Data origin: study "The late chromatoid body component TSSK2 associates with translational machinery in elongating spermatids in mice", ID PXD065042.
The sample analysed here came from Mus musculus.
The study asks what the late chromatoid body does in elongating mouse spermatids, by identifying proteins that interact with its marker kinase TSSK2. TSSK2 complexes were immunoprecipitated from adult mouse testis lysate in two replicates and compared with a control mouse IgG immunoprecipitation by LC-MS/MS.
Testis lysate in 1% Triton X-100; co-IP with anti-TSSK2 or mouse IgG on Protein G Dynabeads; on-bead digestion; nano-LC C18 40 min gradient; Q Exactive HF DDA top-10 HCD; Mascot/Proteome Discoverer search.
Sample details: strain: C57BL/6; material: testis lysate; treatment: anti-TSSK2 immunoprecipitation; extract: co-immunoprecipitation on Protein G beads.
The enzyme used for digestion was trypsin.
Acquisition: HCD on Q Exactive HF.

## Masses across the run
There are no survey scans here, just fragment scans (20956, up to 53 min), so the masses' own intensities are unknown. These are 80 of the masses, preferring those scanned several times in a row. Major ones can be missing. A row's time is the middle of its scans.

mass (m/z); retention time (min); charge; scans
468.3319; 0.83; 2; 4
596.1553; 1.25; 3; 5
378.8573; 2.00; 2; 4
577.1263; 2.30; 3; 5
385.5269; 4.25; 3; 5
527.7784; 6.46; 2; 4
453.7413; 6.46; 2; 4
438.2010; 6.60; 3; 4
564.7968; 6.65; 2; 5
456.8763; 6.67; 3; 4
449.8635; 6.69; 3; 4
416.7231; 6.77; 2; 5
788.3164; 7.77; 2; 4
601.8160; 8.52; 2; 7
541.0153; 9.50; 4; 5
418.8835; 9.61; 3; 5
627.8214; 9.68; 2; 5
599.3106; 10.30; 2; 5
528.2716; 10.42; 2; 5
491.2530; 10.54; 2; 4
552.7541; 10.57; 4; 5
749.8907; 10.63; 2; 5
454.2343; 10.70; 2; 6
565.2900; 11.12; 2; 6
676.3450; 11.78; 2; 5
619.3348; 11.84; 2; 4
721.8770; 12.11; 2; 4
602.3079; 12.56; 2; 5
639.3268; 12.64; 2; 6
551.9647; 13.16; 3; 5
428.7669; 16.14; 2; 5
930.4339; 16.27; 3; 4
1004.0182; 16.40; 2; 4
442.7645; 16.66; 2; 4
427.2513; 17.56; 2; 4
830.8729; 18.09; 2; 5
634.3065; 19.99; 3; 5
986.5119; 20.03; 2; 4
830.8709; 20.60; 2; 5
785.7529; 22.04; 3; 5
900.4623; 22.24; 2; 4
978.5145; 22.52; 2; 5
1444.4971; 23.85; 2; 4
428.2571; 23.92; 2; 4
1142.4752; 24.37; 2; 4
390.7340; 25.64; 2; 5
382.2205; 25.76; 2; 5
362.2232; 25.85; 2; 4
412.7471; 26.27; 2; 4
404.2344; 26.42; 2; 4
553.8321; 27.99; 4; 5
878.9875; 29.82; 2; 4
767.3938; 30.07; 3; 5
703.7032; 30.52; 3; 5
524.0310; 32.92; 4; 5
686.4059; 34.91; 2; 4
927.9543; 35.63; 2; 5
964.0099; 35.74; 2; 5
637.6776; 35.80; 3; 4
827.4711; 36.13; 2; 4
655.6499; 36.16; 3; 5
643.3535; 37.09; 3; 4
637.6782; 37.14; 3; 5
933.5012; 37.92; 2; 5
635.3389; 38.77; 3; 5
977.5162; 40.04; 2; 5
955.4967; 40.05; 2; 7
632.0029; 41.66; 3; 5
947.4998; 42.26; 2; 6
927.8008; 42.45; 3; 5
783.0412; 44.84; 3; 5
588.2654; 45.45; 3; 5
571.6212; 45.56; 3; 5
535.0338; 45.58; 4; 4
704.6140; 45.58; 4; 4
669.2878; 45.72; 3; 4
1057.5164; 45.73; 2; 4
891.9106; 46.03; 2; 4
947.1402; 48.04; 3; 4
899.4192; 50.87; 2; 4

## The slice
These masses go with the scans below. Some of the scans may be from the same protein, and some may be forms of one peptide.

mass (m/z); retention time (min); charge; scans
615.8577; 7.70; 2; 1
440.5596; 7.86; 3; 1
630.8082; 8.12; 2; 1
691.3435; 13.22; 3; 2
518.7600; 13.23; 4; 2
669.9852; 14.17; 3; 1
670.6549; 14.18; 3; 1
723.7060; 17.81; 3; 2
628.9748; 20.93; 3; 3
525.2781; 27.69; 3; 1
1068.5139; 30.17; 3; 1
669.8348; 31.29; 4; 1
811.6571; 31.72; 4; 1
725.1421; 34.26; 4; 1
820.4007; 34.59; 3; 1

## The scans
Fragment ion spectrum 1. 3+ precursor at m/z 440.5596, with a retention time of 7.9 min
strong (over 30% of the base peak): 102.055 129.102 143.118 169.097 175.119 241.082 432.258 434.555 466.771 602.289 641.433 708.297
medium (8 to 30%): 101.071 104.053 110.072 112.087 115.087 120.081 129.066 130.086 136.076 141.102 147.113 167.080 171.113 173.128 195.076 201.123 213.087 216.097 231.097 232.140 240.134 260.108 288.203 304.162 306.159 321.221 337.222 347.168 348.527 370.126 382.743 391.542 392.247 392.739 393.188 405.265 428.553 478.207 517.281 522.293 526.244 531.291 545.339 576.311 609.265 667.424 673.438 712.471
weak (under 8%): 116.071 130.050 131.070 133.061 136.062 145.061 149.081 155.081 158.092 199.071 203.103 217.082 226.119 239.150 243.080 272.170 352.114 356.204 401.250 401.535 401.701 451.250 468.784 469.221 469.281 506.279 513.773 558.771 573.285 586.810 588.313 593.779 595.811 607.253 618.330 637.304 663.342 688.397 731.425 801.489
Matched peaks:
Q immonium: 101.071
a1: 102.055
M immonium: 104.053
R-17 immonium: 112.087
y1-17: 158.092
y1: 175.119
a2: 231.097
b2-18: 241.082
y2: 304.162
y5^2: 337.222
b3-18: 370.126
y6-18^2: 392.247
y6-17^2: 392.739
y6^2: 401.250
y3: 432.258
precursor-18^3: 434.555
y7^2: 466.771
y8-18^2: 522.293
y8^2: 531.291
y4: 545.339
b9^2: 573.285
y9-18^2: 586.810
y9^2: 595.811
y5: 673.438
y6: 801.489
Top hit: EEEMQKIKER 99%

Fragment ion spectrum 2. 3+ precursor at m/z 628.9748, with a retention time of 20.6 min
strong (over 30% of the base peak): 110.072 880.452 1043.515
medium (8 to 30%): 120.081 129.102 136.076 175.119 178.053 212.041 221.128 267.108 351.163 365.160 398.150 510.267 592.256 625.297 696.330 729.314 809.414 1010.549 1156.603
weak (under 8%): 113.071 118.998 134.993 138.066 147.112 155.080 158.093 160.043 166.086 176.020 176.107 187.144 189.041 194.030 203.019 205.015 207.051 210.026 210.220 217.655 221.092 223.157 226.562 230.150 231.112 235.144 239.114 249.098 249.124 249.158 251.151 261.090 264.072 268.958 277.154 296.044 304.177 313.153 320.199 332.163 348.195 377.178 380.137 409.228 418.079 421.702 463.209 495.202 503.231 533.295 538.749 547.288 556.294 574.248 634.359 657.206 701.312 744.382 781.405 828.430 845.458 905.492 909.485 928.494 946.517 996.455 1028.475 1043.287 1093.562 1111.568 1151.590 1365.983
Matched peaks:
H immonium: 110.072
Y immonium: 136.076
y1-17: 158.093
y1: 175.119
internal-HI-28: 223.157
a2: 239.114
b2-18: 249.098
internal-IY-28: 249.158
internal-HI: 251.151
internal-EM: 261.090
b2: 267.108
internal-IY: 277.154
y5^2: 313.153
b6^2: 365.160
b3-18: 380.137
b3: 398.150
b7^2: 421.702
internal-MPPH: 463.209
b4: 495.202
b8^2: 503.231
y4: 510.267
b9^2: 538.749
b5-18: 574.248
b5: 592.256
y5: 625.297
y6: 696.330
b6: 729.314
y13^2: 744.382
y7: 809.414
y8: 880.452
y9: 1043.515
y10: 1156.603
Top hit: HEMPPHIYAIADTAYR 99%

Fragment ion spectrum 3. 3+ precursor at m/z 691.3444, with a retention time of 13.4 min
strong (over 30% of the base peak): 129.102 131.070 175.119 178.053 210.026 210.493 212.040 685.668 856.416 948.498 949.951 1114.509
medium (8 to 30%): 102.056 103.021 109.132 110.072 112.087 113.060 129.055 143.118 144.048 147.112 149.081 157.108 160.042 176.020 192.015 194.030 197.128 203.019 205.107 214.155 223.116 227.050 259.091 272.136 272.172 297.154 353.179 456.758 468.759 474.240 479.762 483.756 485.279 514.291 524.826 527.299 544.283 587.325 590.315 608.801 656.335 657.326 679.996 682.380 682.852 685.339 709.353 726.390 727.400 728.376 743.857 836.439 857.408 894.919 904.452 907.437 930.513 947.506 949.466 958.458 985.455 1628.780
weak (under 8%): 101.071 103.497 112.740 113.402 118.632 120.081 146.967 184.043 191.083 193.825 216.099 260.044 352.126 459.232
Matched peaks:
Q immonium: 101.071
E immonium: 102.056
R-17 immonium: 112.087
y1-18: 157.108
y1: 175.119
y2-17: 272.136
y4: 474.240
y8^2: 479.762
internal-SQRI: 485.279
b4: 527.299
y9^2: 544.283
y5: 587.325
y10^2: 608.801
b5: 656.335
precursor-18^3: 685.339
precursor-17^3: 685.668
b6-18: 709.353
y6-17: 726.390
b7: 856.416
b16^2: 949.466
y16-17^2: 949.951
y16^2: 958.458
b8: 985.455
b9: 1114.509
Top hit: RQLEEAEEESQRINANR 99%

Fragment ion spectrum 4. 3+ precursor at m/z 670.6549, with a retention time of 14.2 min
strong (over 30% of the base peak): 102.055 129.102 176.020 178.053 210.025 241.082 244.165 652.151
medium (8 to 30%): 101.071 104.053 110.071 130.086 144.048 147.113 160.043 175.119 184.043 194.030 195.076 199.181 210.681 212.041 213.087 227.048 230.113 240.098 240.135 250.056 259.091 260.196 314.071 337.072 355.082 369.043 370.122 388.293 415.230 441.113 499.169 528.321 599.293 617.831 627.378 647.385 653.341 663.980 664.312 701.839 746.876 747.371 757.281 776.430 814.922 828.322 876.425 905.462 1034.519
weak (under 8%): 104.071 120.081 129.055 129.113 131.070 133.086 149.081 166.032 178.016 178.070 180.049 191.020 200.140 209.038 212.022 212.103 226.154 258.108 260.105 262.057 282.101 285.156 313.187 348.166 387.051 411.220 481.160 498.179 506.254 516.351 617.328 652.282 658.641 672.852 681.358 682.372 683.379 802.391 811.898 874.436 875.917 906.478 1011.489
Matched peaks:
a1: 101.071
E immonium: 102.055
M immonium: 104.053
y1-18: 129.102
y1-17: 130.086
y1: 147.113
a2: 230.113
b2-18: 240.098
b2-17: 241.082
b2: 258.108
y2: 260.196
b3-17: 370.122
y3: 388.293
b4-18: 498.179
b4-17: 499.169
y4: 516.351
y10^2: 617.328
y10^2 M+1: 617.831
y5: 647.385
precursor-18^3: 663.980
precursor-17^3: 664.312
y11-17^2: 672.852
y11^2: 681.358
y12^2: 746.876
y12^2 M+1: 747.371
b6-18: 757.281
y6: 776.430
y13-18^2: 802.391
b7-18: 828.322
y14^2: 875.917
y14^2 M+1: 876.425
y7: 905.462
y8: 1034.519
Top hit: QEEEMQAKEEEMQKIK isolated at M+2 99%

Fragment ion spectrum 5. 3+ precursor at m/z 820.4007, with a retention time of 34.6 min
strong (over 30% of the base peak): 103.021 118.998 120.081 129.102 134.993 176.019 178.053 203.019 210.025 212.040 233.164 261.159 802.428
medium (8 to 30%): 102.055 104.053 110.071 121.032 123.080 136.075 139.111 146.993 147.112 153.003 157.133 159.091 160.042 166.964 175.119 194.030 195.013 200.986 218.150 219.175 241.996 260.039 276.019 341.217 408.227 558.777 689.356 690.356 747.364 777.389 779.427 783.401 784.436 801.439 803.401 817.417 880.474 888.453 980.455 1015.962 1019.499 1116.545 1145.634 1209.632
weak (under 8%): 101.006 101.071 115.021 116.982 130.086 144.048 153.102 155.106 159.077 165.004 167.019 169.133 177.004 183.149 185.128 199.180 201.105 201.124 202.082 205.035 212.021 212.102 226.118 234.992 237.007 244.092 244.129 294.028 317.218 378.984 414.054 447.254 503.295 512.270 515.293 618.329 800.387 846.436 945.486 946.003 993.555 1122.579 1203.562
Matched peaks:
Q immonium: 101.071
M immonium: 104.053
F immonium: 120.081
y1-18: 129.102
y1-17: 130.086
y1: 147.112
W immonium: 159.091
y2-17: 201.124
y2: 218.150
a2: 233.164
b2: 261.159
y3: 317.218
b3: 408.227
y4: 503.295
y10^2: 558.777
y5: 618.329
y6: 689.356
y7-17: 800.387
y7: 817.417
y8: 888.453
y9: 1019.499
y10: 1116.545
Top hit: FLFVDKNFMNSPMAQADWVAK 99%

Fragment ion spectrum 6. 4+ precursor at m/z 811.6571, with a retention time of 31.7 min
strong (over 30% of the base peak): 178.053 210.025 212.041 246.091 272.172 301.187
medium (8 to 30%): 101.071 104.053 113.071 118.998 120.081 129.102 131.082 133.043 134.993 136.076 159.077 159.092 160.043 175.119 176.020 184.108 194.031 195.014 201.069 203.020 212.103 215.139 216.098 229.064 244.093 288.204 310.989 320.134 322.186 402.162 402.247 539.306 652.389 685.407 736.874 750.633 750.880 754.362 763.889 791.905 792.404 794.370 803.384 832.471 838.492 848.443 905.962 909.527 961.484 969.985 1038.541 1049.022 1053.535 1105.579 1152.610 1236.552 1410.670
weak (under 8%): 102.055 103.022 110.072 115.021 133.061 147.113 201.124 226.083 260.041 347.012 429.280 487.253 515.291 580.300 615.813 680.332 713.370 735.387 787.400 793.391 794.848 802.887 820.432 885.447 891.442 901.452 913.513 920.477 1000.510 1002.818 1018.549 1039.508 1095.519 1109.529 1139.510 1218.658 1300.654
Matched peaks:
E immonium: 102.055
M immonium: 104.053
H immonium: 110.072
F immonium: 120.081
C(cam) immonium: 133.043
y1: 175.119
b2-17: 229.064
b2: 246.091
y2: 288.204
internal-NEAS: 402.162
y3: 402.247
y4: 539.306
y5: 652.389
internal-PPKFSK: 685.407
y12^2: 713.370
y13^2: 763.889
b14-17^2: 794.370
b14^2: 802.887
b14^2 M+1: 803.384
y14^2: 820.432
y7: 838.492
y8: 909.527
y16^2: 920.477
y10: 1152.610
Top hit: MNPPKFSKVEDMAELTC(cam)LNEASVLHNLR 99%

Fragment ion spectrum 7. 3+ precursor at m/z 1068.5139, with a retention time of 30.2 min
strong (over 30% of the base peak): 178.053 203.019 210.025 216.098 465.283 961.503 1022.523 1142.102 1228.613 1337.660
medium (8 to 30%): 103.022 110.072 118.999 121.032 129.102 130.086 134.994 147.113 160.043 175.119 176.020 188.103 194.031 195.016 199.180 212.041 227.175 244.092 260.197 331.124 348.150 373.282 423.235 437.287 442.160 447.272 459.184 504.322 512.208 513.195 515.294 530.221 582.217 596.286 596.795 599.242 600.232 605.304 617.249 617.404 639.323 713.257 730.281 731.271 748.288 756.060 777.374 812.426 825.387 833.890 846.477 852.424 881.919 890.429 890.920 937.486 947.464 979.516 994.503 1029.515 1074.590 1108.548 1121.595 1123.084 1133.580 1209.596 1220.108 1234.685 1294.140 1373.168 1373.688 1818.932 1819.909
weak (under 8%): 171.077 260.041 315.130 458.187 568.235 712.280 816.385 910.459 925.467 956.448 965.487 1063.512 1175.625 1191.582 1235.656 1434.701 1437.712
Matched peaks:
H immonium: 110.072
y1: 175.119
a2: 188.103
b2: 216.098
internal-DQA: 315.130
b3: 331.124
y3: 423.235
b4-17: 442.160
b4: 459.184
b5-18: 512.208
b5-17: 513.195
b5: 530.221
b6-18: 599.242
b6-17: 600.232
b6: 617.249
b7-18: 730.281
b7-17: 731.271
b7: 748.288
y7: 852.424
y17^2: 979.516
y9: 1022.523
y10: 1121.595
y22-17^2: 1220.108
y22^2: 1228.613
y11: 1234.685
y23^2: 1294.140
y24^2: 1337.660
y25^2: 1373.168
Top hit: NTDQASMPDNTAAQKVC(cam)HLVGINVTDFTR 99%

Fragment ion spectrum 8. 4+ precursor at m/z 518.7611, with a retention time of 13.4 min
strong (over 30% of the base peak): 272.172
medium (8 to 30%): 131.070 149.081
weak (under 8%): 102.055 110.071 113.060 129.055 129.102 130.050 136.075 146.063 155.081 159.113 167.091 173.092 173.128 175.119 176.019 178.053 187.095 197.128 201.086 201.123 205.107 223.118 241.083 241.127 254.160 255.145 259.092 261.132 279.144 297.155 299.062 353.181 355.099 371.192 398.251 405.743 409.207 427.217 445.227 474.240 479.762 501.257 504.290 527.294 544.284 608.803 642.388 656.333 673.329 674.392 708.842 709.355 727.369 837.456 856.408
Same neutral mass as scan 3, in a different charge state and at about the same time. Recurring here: that scan's b4, b5, b7, y1, y4, y8^2, y9^2 and y10^2.
Matched peaks:
E immonium: 102.055
y1: 175.119
b4-18^2: 255.145
b3: 398.251
y4: 474.240
y8^2: 479.762
b4: 527.294
y9^2: 544.284
y10^2: 608.803
b5: 656.333
y11^2: 673.329
y12^2: 708.842
b6-18: 709.355
b6: 727.369
b7: 856.408
Top hit: RQLEEAEEESQRINANR 90%

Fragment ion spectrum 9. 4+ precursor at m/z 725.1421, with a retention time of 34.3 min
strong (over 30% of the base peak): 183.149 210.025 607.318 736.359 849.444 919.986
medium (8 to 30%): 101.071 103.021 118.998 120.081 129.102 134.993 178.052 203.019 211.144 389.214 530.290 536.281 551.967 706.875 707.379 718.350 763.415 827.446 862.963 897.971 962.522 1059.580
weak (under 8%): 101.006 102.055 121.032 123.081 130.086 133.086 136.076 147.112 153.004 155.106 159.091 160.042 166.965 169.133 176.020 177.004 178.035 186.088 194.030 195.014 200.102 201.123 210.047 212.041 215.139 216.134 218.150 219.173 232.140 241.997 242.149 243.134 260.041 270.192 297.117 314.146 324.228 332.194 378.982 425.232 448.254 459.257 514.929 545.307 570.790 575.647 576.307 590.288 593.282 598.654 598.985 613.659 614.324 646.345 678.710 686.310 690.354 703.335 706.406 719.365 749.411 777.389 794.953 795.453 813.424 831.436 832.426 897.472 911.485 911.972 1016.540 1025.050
Matched peaks:
Q immonium: 101.071
E immonium: 102.055
F immonium: 120.081
y1-18: 129.102
y1-17: 130.086
y1: 147.112
internal-PI-28: 183.149
internal-AN: 186.088
internal-QA: 200.102
y2-17: 201.123
internal-PI: 211.144
internal-IT: 215.139
a2: 216.134
y2: 218.150
internal-LQ: 242.149
internal-EL: 243.134
internal-QAN: 314.146
internal-PIL: 324.228
y3: 332.194
y4: 389.214
y8^2: 425.232
y10^2: 530.290
y5: 536.281
b15^3: 551.967
b16^3: 575.647
y6-17: 590.288
y6: 607.318
b17^3: 613.659
b6-18: 614.324
b13^2: 706.875
b13^2 M+1: 707.379
y7-18: 718.350
y7: 736.359
b14^2: 763.415
b15^2: 827.446
y8-18: 831.436
y8-17: 832.426
y8: 849.444
b16^2: 862.963
b17^2: 919.986
y9: 962.522
b19-17^2: 1016.540
b19^2: 1025.050
y10: 1059.580
Top hit: KDSSITGELEKQ(-nh3)LLQANPILEAFGNAK 65%; or anything else 35%

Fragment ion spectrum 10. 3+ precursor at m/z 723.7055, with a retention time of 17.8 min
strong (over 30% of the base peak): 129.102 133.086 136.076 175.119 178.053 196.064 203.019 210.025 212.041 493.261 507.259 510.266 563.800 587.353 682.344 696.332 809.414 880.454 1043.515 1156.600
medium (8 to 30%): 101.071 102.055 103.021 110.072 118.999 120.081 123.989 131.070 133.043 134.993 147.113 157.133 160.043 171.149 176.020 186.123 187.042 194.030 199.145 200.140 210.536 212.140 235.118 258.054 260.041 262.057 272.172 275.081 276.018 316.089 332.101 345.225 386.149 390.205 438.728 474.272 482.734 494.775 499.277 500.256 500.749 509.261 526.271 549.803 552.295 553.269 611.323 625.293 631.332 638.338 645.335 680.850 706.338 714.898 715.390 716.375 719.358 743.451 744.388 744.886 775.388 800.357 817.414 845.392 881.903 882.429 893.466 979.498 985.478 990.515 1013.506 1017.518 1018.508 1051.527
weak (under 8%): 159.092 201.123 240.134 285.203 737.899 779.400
Against scan 2, the neutral mass is about 284.19 Da heavier. Recurring here: that scan's y4, y5, y6, y7, y8, y9, y10 and y13^2. Shifted by that mass, divided by the ion's charge: that scan's b3 to 682.344 (b5 here), b4 to 779.400 (b6 here), b6 to 1013.506 (b8 here), b6^2 to 507.259 (b8^2 here), b7^2 to 563.800 (b9^2 here).
Matched peaks:
E immonium: 102.055
H immonium: 110.072
Y immonium: 136.076
y1: 175.119
b2: 285.203
b6^2: 390.205
b7^2: 438.728
b8^2: 507.259
y4: 510.266
b9^2: 563.800
y5: 625.293
b10^2: 645.335
b11^2: 680.850
b5: 682.344
y6: 696.332
y13^2: 744.388
y13^2 M+1: 744.886
b6: 779.400
y7: 809.414
y8: 880.454
b8: 1013.506
y9: 1043.515
y10: 1156.600
Top hit: KRHEMPPHIYAIADTAYR 99%

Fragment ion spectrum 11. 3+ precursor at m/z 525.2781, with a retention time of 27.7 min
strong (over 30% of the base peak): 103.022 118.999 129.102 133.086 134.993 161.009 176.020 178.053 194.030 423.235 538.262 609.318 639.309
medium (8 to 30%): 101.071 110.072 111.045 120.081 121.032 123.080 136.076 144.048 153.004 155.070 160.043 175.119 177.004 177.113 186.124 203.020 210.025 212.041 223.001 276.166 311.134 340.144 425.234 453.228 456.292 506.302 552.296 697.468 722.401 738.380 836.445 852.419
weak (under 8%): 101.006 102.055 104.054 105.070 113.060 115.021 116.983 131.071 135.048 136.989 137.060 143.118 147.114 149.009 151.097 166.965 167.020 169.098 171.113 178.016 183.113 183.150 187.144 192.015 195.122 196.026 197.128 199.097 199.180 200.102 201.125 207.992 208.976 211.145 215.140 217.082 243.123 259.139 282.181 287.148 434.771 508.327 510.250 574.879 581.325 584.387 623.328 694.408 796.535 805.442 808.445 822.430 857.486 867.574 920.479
Compared with scan 7, the neutral mass is about 1629.71 Da lighter. The peaks in common include scan 7's y1, y3 and y7.
Matched peaks:
H immonium: 110.072
F immonium: 120.081
y1: 175.119
y2-17: 259.139
y2: 276.166
b3: 340.144
y3: 423.235
a4: 425.234
b4: 453.228
y4: 538.262
b5: 552.296
a6: 581.325
b6: 609.318
y5: 639.309
a7: 694.408
b7: 722.401
y6: 738.380
a8: 808.445
b8: 836.445
y7: 852.419
Top hit: VCHLVGINVTDFTR 99%

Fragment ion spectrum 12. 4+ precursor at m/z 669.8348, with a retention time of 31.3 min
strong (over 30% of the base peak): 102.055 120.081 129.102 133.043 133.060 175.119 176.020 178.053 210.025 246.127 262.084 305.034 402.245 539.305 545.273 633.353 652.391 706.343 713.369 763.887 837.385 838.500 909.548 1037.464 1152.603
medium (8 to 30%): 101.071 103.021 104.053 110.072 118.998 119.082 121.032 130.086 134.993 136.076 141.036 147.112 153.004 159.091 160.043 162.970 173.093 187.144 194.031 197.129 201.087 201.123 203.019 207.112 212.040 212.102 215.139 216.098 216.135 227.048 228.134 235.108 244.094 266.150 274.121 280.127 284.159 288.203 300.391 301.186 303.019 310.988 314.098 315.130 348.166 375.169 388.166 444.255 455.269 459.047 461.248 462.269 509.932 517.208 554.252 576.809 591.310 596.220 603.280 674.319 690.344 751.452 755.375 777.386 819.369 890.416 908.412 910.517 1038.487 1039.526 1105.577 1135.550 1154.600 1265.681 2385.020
Compared with scan 6, this peptide measures about 567.29 Da lighter. Recurring here: scan 6's y2, y3, y4, y5, y7, y10, y12^2 and y13^2.
Matched peaks:
E immonium: 102.055
M immonium: 104.053
H immonium: 110.072
F immonium: 120.081
C(cam) immonium: 133.043
y1: 175.119
a2: 207.112
b2: 235.108
y2: 288.203
internal-NEA: 315.130
internal-LTC(cam): 375.169
internal-C(cam)LN: 388.166
y3: 402.245
b4-18: 444.255
y8^2: 455.269
b4: 462.269
internal-C(cam)LNE: 517.208
y4: 539.305
y10^2: 576.809
b5: 591.310
y11^2: 633.353
y5: 652.391
b6: 706.343
y12^2: 713.369
y6: 751.452
y13-17^2: 755.375
y13^2: 763.887
b7-18: 819.369
b7: 837.385
y7: 838.500
b8-18: 890.416
b8: 908.412
b9: 1037.464
y10: 1152.603
y11: 1265.681
Top hit: FSKVEDMAELTC(cam)LNEASVLHNLR 99%

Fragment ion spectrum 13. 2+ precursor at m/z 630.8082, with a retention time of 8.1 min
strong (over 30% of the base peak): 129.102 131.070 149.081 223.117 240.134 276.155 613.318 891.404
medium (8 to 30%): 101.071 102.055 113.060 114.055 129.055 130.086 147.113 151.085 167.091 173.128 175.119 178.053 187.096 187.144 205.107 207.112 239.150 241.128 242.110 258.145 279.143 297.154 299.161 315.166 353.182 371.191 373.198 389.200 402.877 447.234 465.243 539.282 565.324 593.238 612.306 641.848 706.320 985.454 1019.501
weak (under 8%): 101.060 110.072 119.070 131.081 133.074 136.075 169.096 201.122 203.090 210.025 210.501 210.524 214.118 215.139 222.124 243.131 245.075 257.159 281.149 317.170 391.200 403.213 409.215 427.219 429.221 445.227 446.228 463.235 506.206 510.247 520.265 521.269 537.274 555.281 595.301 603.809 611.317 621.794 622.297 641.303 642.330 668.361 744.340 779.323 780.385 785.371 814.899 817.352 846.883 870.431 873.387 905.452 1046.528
Matched peaks:
Q immonium: 101.071
E immonium: 102.055
b1: 114.055
y1-18: 129.102
y1-17: 130.086
y1: 147.113
a2: 214.118
b2: 242.110
y2-18: 258.145
y2: 276.155
b3-17: 353.182
b4-18: 409.215
y4: 506.206
y9^2: 510.247
b5-18: 537.274
b5: 555.281
y5: 593.238
precursor-18^2: 621.794
precursor-17^2: 622.297
b6: 668.361
y6: 706.320
y7-17: 817.352
b8: 870.431
y8-18: 873.387
y8: 891.404
b9: 985.454
y9: 1019.501
Top hit: (ac)-AQKGQLSDDEK 99%

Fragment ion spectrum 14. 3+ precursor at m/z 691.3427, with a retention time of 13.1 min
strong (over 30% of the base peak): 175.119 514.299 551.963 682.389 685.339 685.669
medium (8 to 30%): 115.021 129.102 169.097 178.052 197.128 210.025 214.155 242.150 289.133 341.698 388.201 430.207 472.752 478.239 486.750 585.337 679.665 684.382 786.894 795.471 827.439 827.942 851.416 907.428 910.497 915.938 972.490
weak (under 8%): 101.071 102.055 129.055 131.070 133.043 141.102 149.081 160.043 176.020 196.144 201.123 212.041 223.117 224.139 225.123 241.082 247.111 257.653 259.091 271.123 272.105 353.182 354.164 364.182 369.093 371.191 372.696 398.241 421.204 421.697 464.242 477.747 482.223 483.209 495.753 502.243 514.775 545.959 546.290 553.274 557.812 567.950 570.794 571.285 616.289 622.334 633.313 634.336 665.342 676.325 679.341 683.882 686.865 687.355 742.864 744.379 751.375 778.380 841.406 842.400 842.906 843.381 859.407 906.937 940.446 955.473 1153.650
Matched peaks:
a1: 101.071
E immonium: 102.055
y1: 175.119
a2: 214.155
b2-18: 224.139
b2-17: 225.123
b2: 242.150
b3-18: 353.182
b3-17: 354.164
b3: 371.191
b4-18: 482.223
b4-17: 483.209
y8^2: 514.299
y9^2: 557.812
y14^3: 567.950
y10^2: 622.334
precursor-18^3: 685.339
precursor-17^3: 685.669
y12-17^2: 742.864
y12^2: 751.375
y13-17^2: 778.380
y13^2: 786.894
y14-17^2: 842.906
y14^2: 851.416
y15-18^2: 906.937
y15-17^2: 907.428
y15^2: 915.938
b16-18^2: 940.446
Top hit: QLEEAEEESQRINANRR 99%

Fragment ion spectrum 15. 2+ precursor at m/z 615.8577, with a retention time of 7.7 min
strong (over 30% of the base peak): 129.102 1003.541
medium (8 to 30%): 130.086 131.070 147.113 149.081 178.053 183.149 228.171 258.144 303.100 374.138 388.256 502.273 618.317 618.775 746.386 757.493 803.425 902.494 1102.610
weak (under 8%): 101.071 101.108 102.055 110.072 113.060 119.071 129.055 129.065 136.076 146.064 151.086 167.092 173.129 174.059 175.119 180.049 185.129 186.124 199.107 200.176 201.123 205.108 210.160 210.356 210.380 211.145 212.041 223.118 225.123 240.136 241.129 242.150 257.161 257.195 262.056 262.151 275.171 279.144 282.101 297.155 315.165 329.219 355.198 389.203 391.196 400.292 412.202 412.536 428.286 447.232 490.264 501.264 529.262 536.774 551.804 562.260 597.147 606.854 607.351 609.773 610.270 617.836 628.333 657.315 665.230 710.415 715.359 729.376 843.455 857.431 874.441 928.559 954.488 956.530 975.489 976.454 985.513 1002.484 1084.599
Matched peaks:
Q immonium: 101.071
a1: 101.108
y1-18: 129.102
y1-17: 130.086
y1: 147.113
a2: 200.176
b2-18: 210.160
b2-17: 211.145
b2: 228.171
y2-18: 257.161
y2-17: 258.144
y2: 275.171
b3: 329.219
y3: 388.256
a4: 400.292
b4: 428.286
y9^2: 502.273
y10^2: 551.804
precursor-18^2: 606.854
precursor-18^2 M+1: 607.351
b7-18: 710.415
y6-17: 729.376
y7: 803.425
b8: 843.455
y8: 902.494
y9: 1003.541
b10: 1084.599
y10: 1102.610
Top hit: KVTVGKDDIQK 99%

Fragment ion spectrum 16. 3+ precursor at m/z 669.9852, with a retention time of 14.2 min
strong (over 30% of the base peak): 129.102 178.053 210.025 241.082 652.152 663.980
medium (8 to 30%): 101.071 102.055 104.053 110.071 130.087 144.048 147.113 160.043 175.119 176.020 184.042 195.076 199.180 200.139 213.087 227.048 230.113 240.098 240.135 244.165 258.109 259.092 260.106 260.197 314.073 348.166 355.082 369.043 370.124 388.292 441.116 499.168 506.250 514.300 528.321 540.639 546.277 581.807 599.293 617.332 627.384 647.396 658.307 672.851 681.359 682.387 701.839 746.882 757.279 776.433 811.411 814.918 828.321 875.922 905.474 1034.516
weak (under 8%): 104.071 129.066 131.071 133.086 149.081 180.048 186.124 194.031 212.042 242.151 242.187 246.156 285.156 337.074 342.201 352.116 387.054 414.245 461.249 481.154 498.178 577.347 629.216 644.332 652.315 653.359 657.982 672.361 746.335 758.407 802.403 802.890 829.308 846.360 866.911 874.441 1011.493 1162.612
Matched peaks:
a1: 101.071
E immonium: 102.055
M immonium: 104.053
y1-18: 129.102
y1-17: 130.087
y1: 147.113
a2: 230.113
b2-18: 240.098
b2-17: 241.082
y2-18: 242.187
b2: 258.109
y2: 260.197
b3-17: 370.124
y3: 388.292
b4-18: 498.178
b4-17: 499.168
y9^2: 581.807
y10^2: 617.332
b5-18: 629.216
y5: 647.396
precursor-18^3: 663.980
y11-17^2: 672.851
y11^2: 681.359
y12^2: 746.882
b6-18: 757.279
y6: 776.433
y13-18^2: 802.403
y13-17^2: 802.890
b7-18: 828.321
b7-17: 829.308
y14-18^2: 866.911
y14^2: 875.922
y7: 905.474
y8: 1034.516
y9: 1162.612
Top hit: QEEEMQAKEEEMQKIK 99%

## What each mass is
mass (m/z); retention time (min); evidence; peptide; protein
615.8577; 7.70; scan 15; KVTVGKDDIQK; Myh11
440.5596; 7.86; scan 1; EEEMQKIKER; a variant or close relative of Myh11
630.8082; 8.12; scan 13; (ac)-AQKGQLSDDEK; Myh11
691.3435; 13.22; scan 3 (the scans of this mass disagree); RQLEEAEEESQRINANR; a variant or close relative of Myh11
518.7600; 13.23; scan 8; RQLEEAEEESQRINANR; a variant or close relative of Myh11
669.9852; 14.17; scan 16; QEEEMQAKEEEMQKIK; a variant or close relative of Myh11
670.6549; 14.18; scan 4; QEEEMQAKEEEMQKIK isolated at M+2; a variant or close relative of Myh11
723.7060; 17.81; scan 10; KRHEMPPHIYAIADTAYR; Myh11
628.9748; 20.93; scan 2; HEMPPHIYAIADTAYR; Myh11
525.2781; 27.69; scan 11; VCHLVGINVTDFTR; Myh11
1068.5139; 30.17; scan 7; NTDQASMPDNTAAQKVC(cam)HLVGINVTDFTR; Myh11
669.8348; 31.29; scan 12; FSKVEDMAELTC(cam)LNEASVLHNLR; Myh11
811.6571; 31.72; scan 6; MNPPKFSKVEDMAELTC(cam)LNEASVLHNLR; Myh11
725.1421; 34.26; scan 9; KDSSITGELEKQ(-nh3)LLQANPILEAFGNAK (uncertain); Myh11, if the peptide is right
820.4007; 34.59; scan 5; FLFVDKNFMNSPMAQADWVAK; Myh11

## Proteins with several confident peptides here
- Scans 1, 2, 3, 4, 5, 6, 7, 8, 10, 11, 12, 13, 14, 15 and 16: 13 peptides of Myosin-11 (Myh11, O08638) or of its close relatives. Scan 9 may belong here too.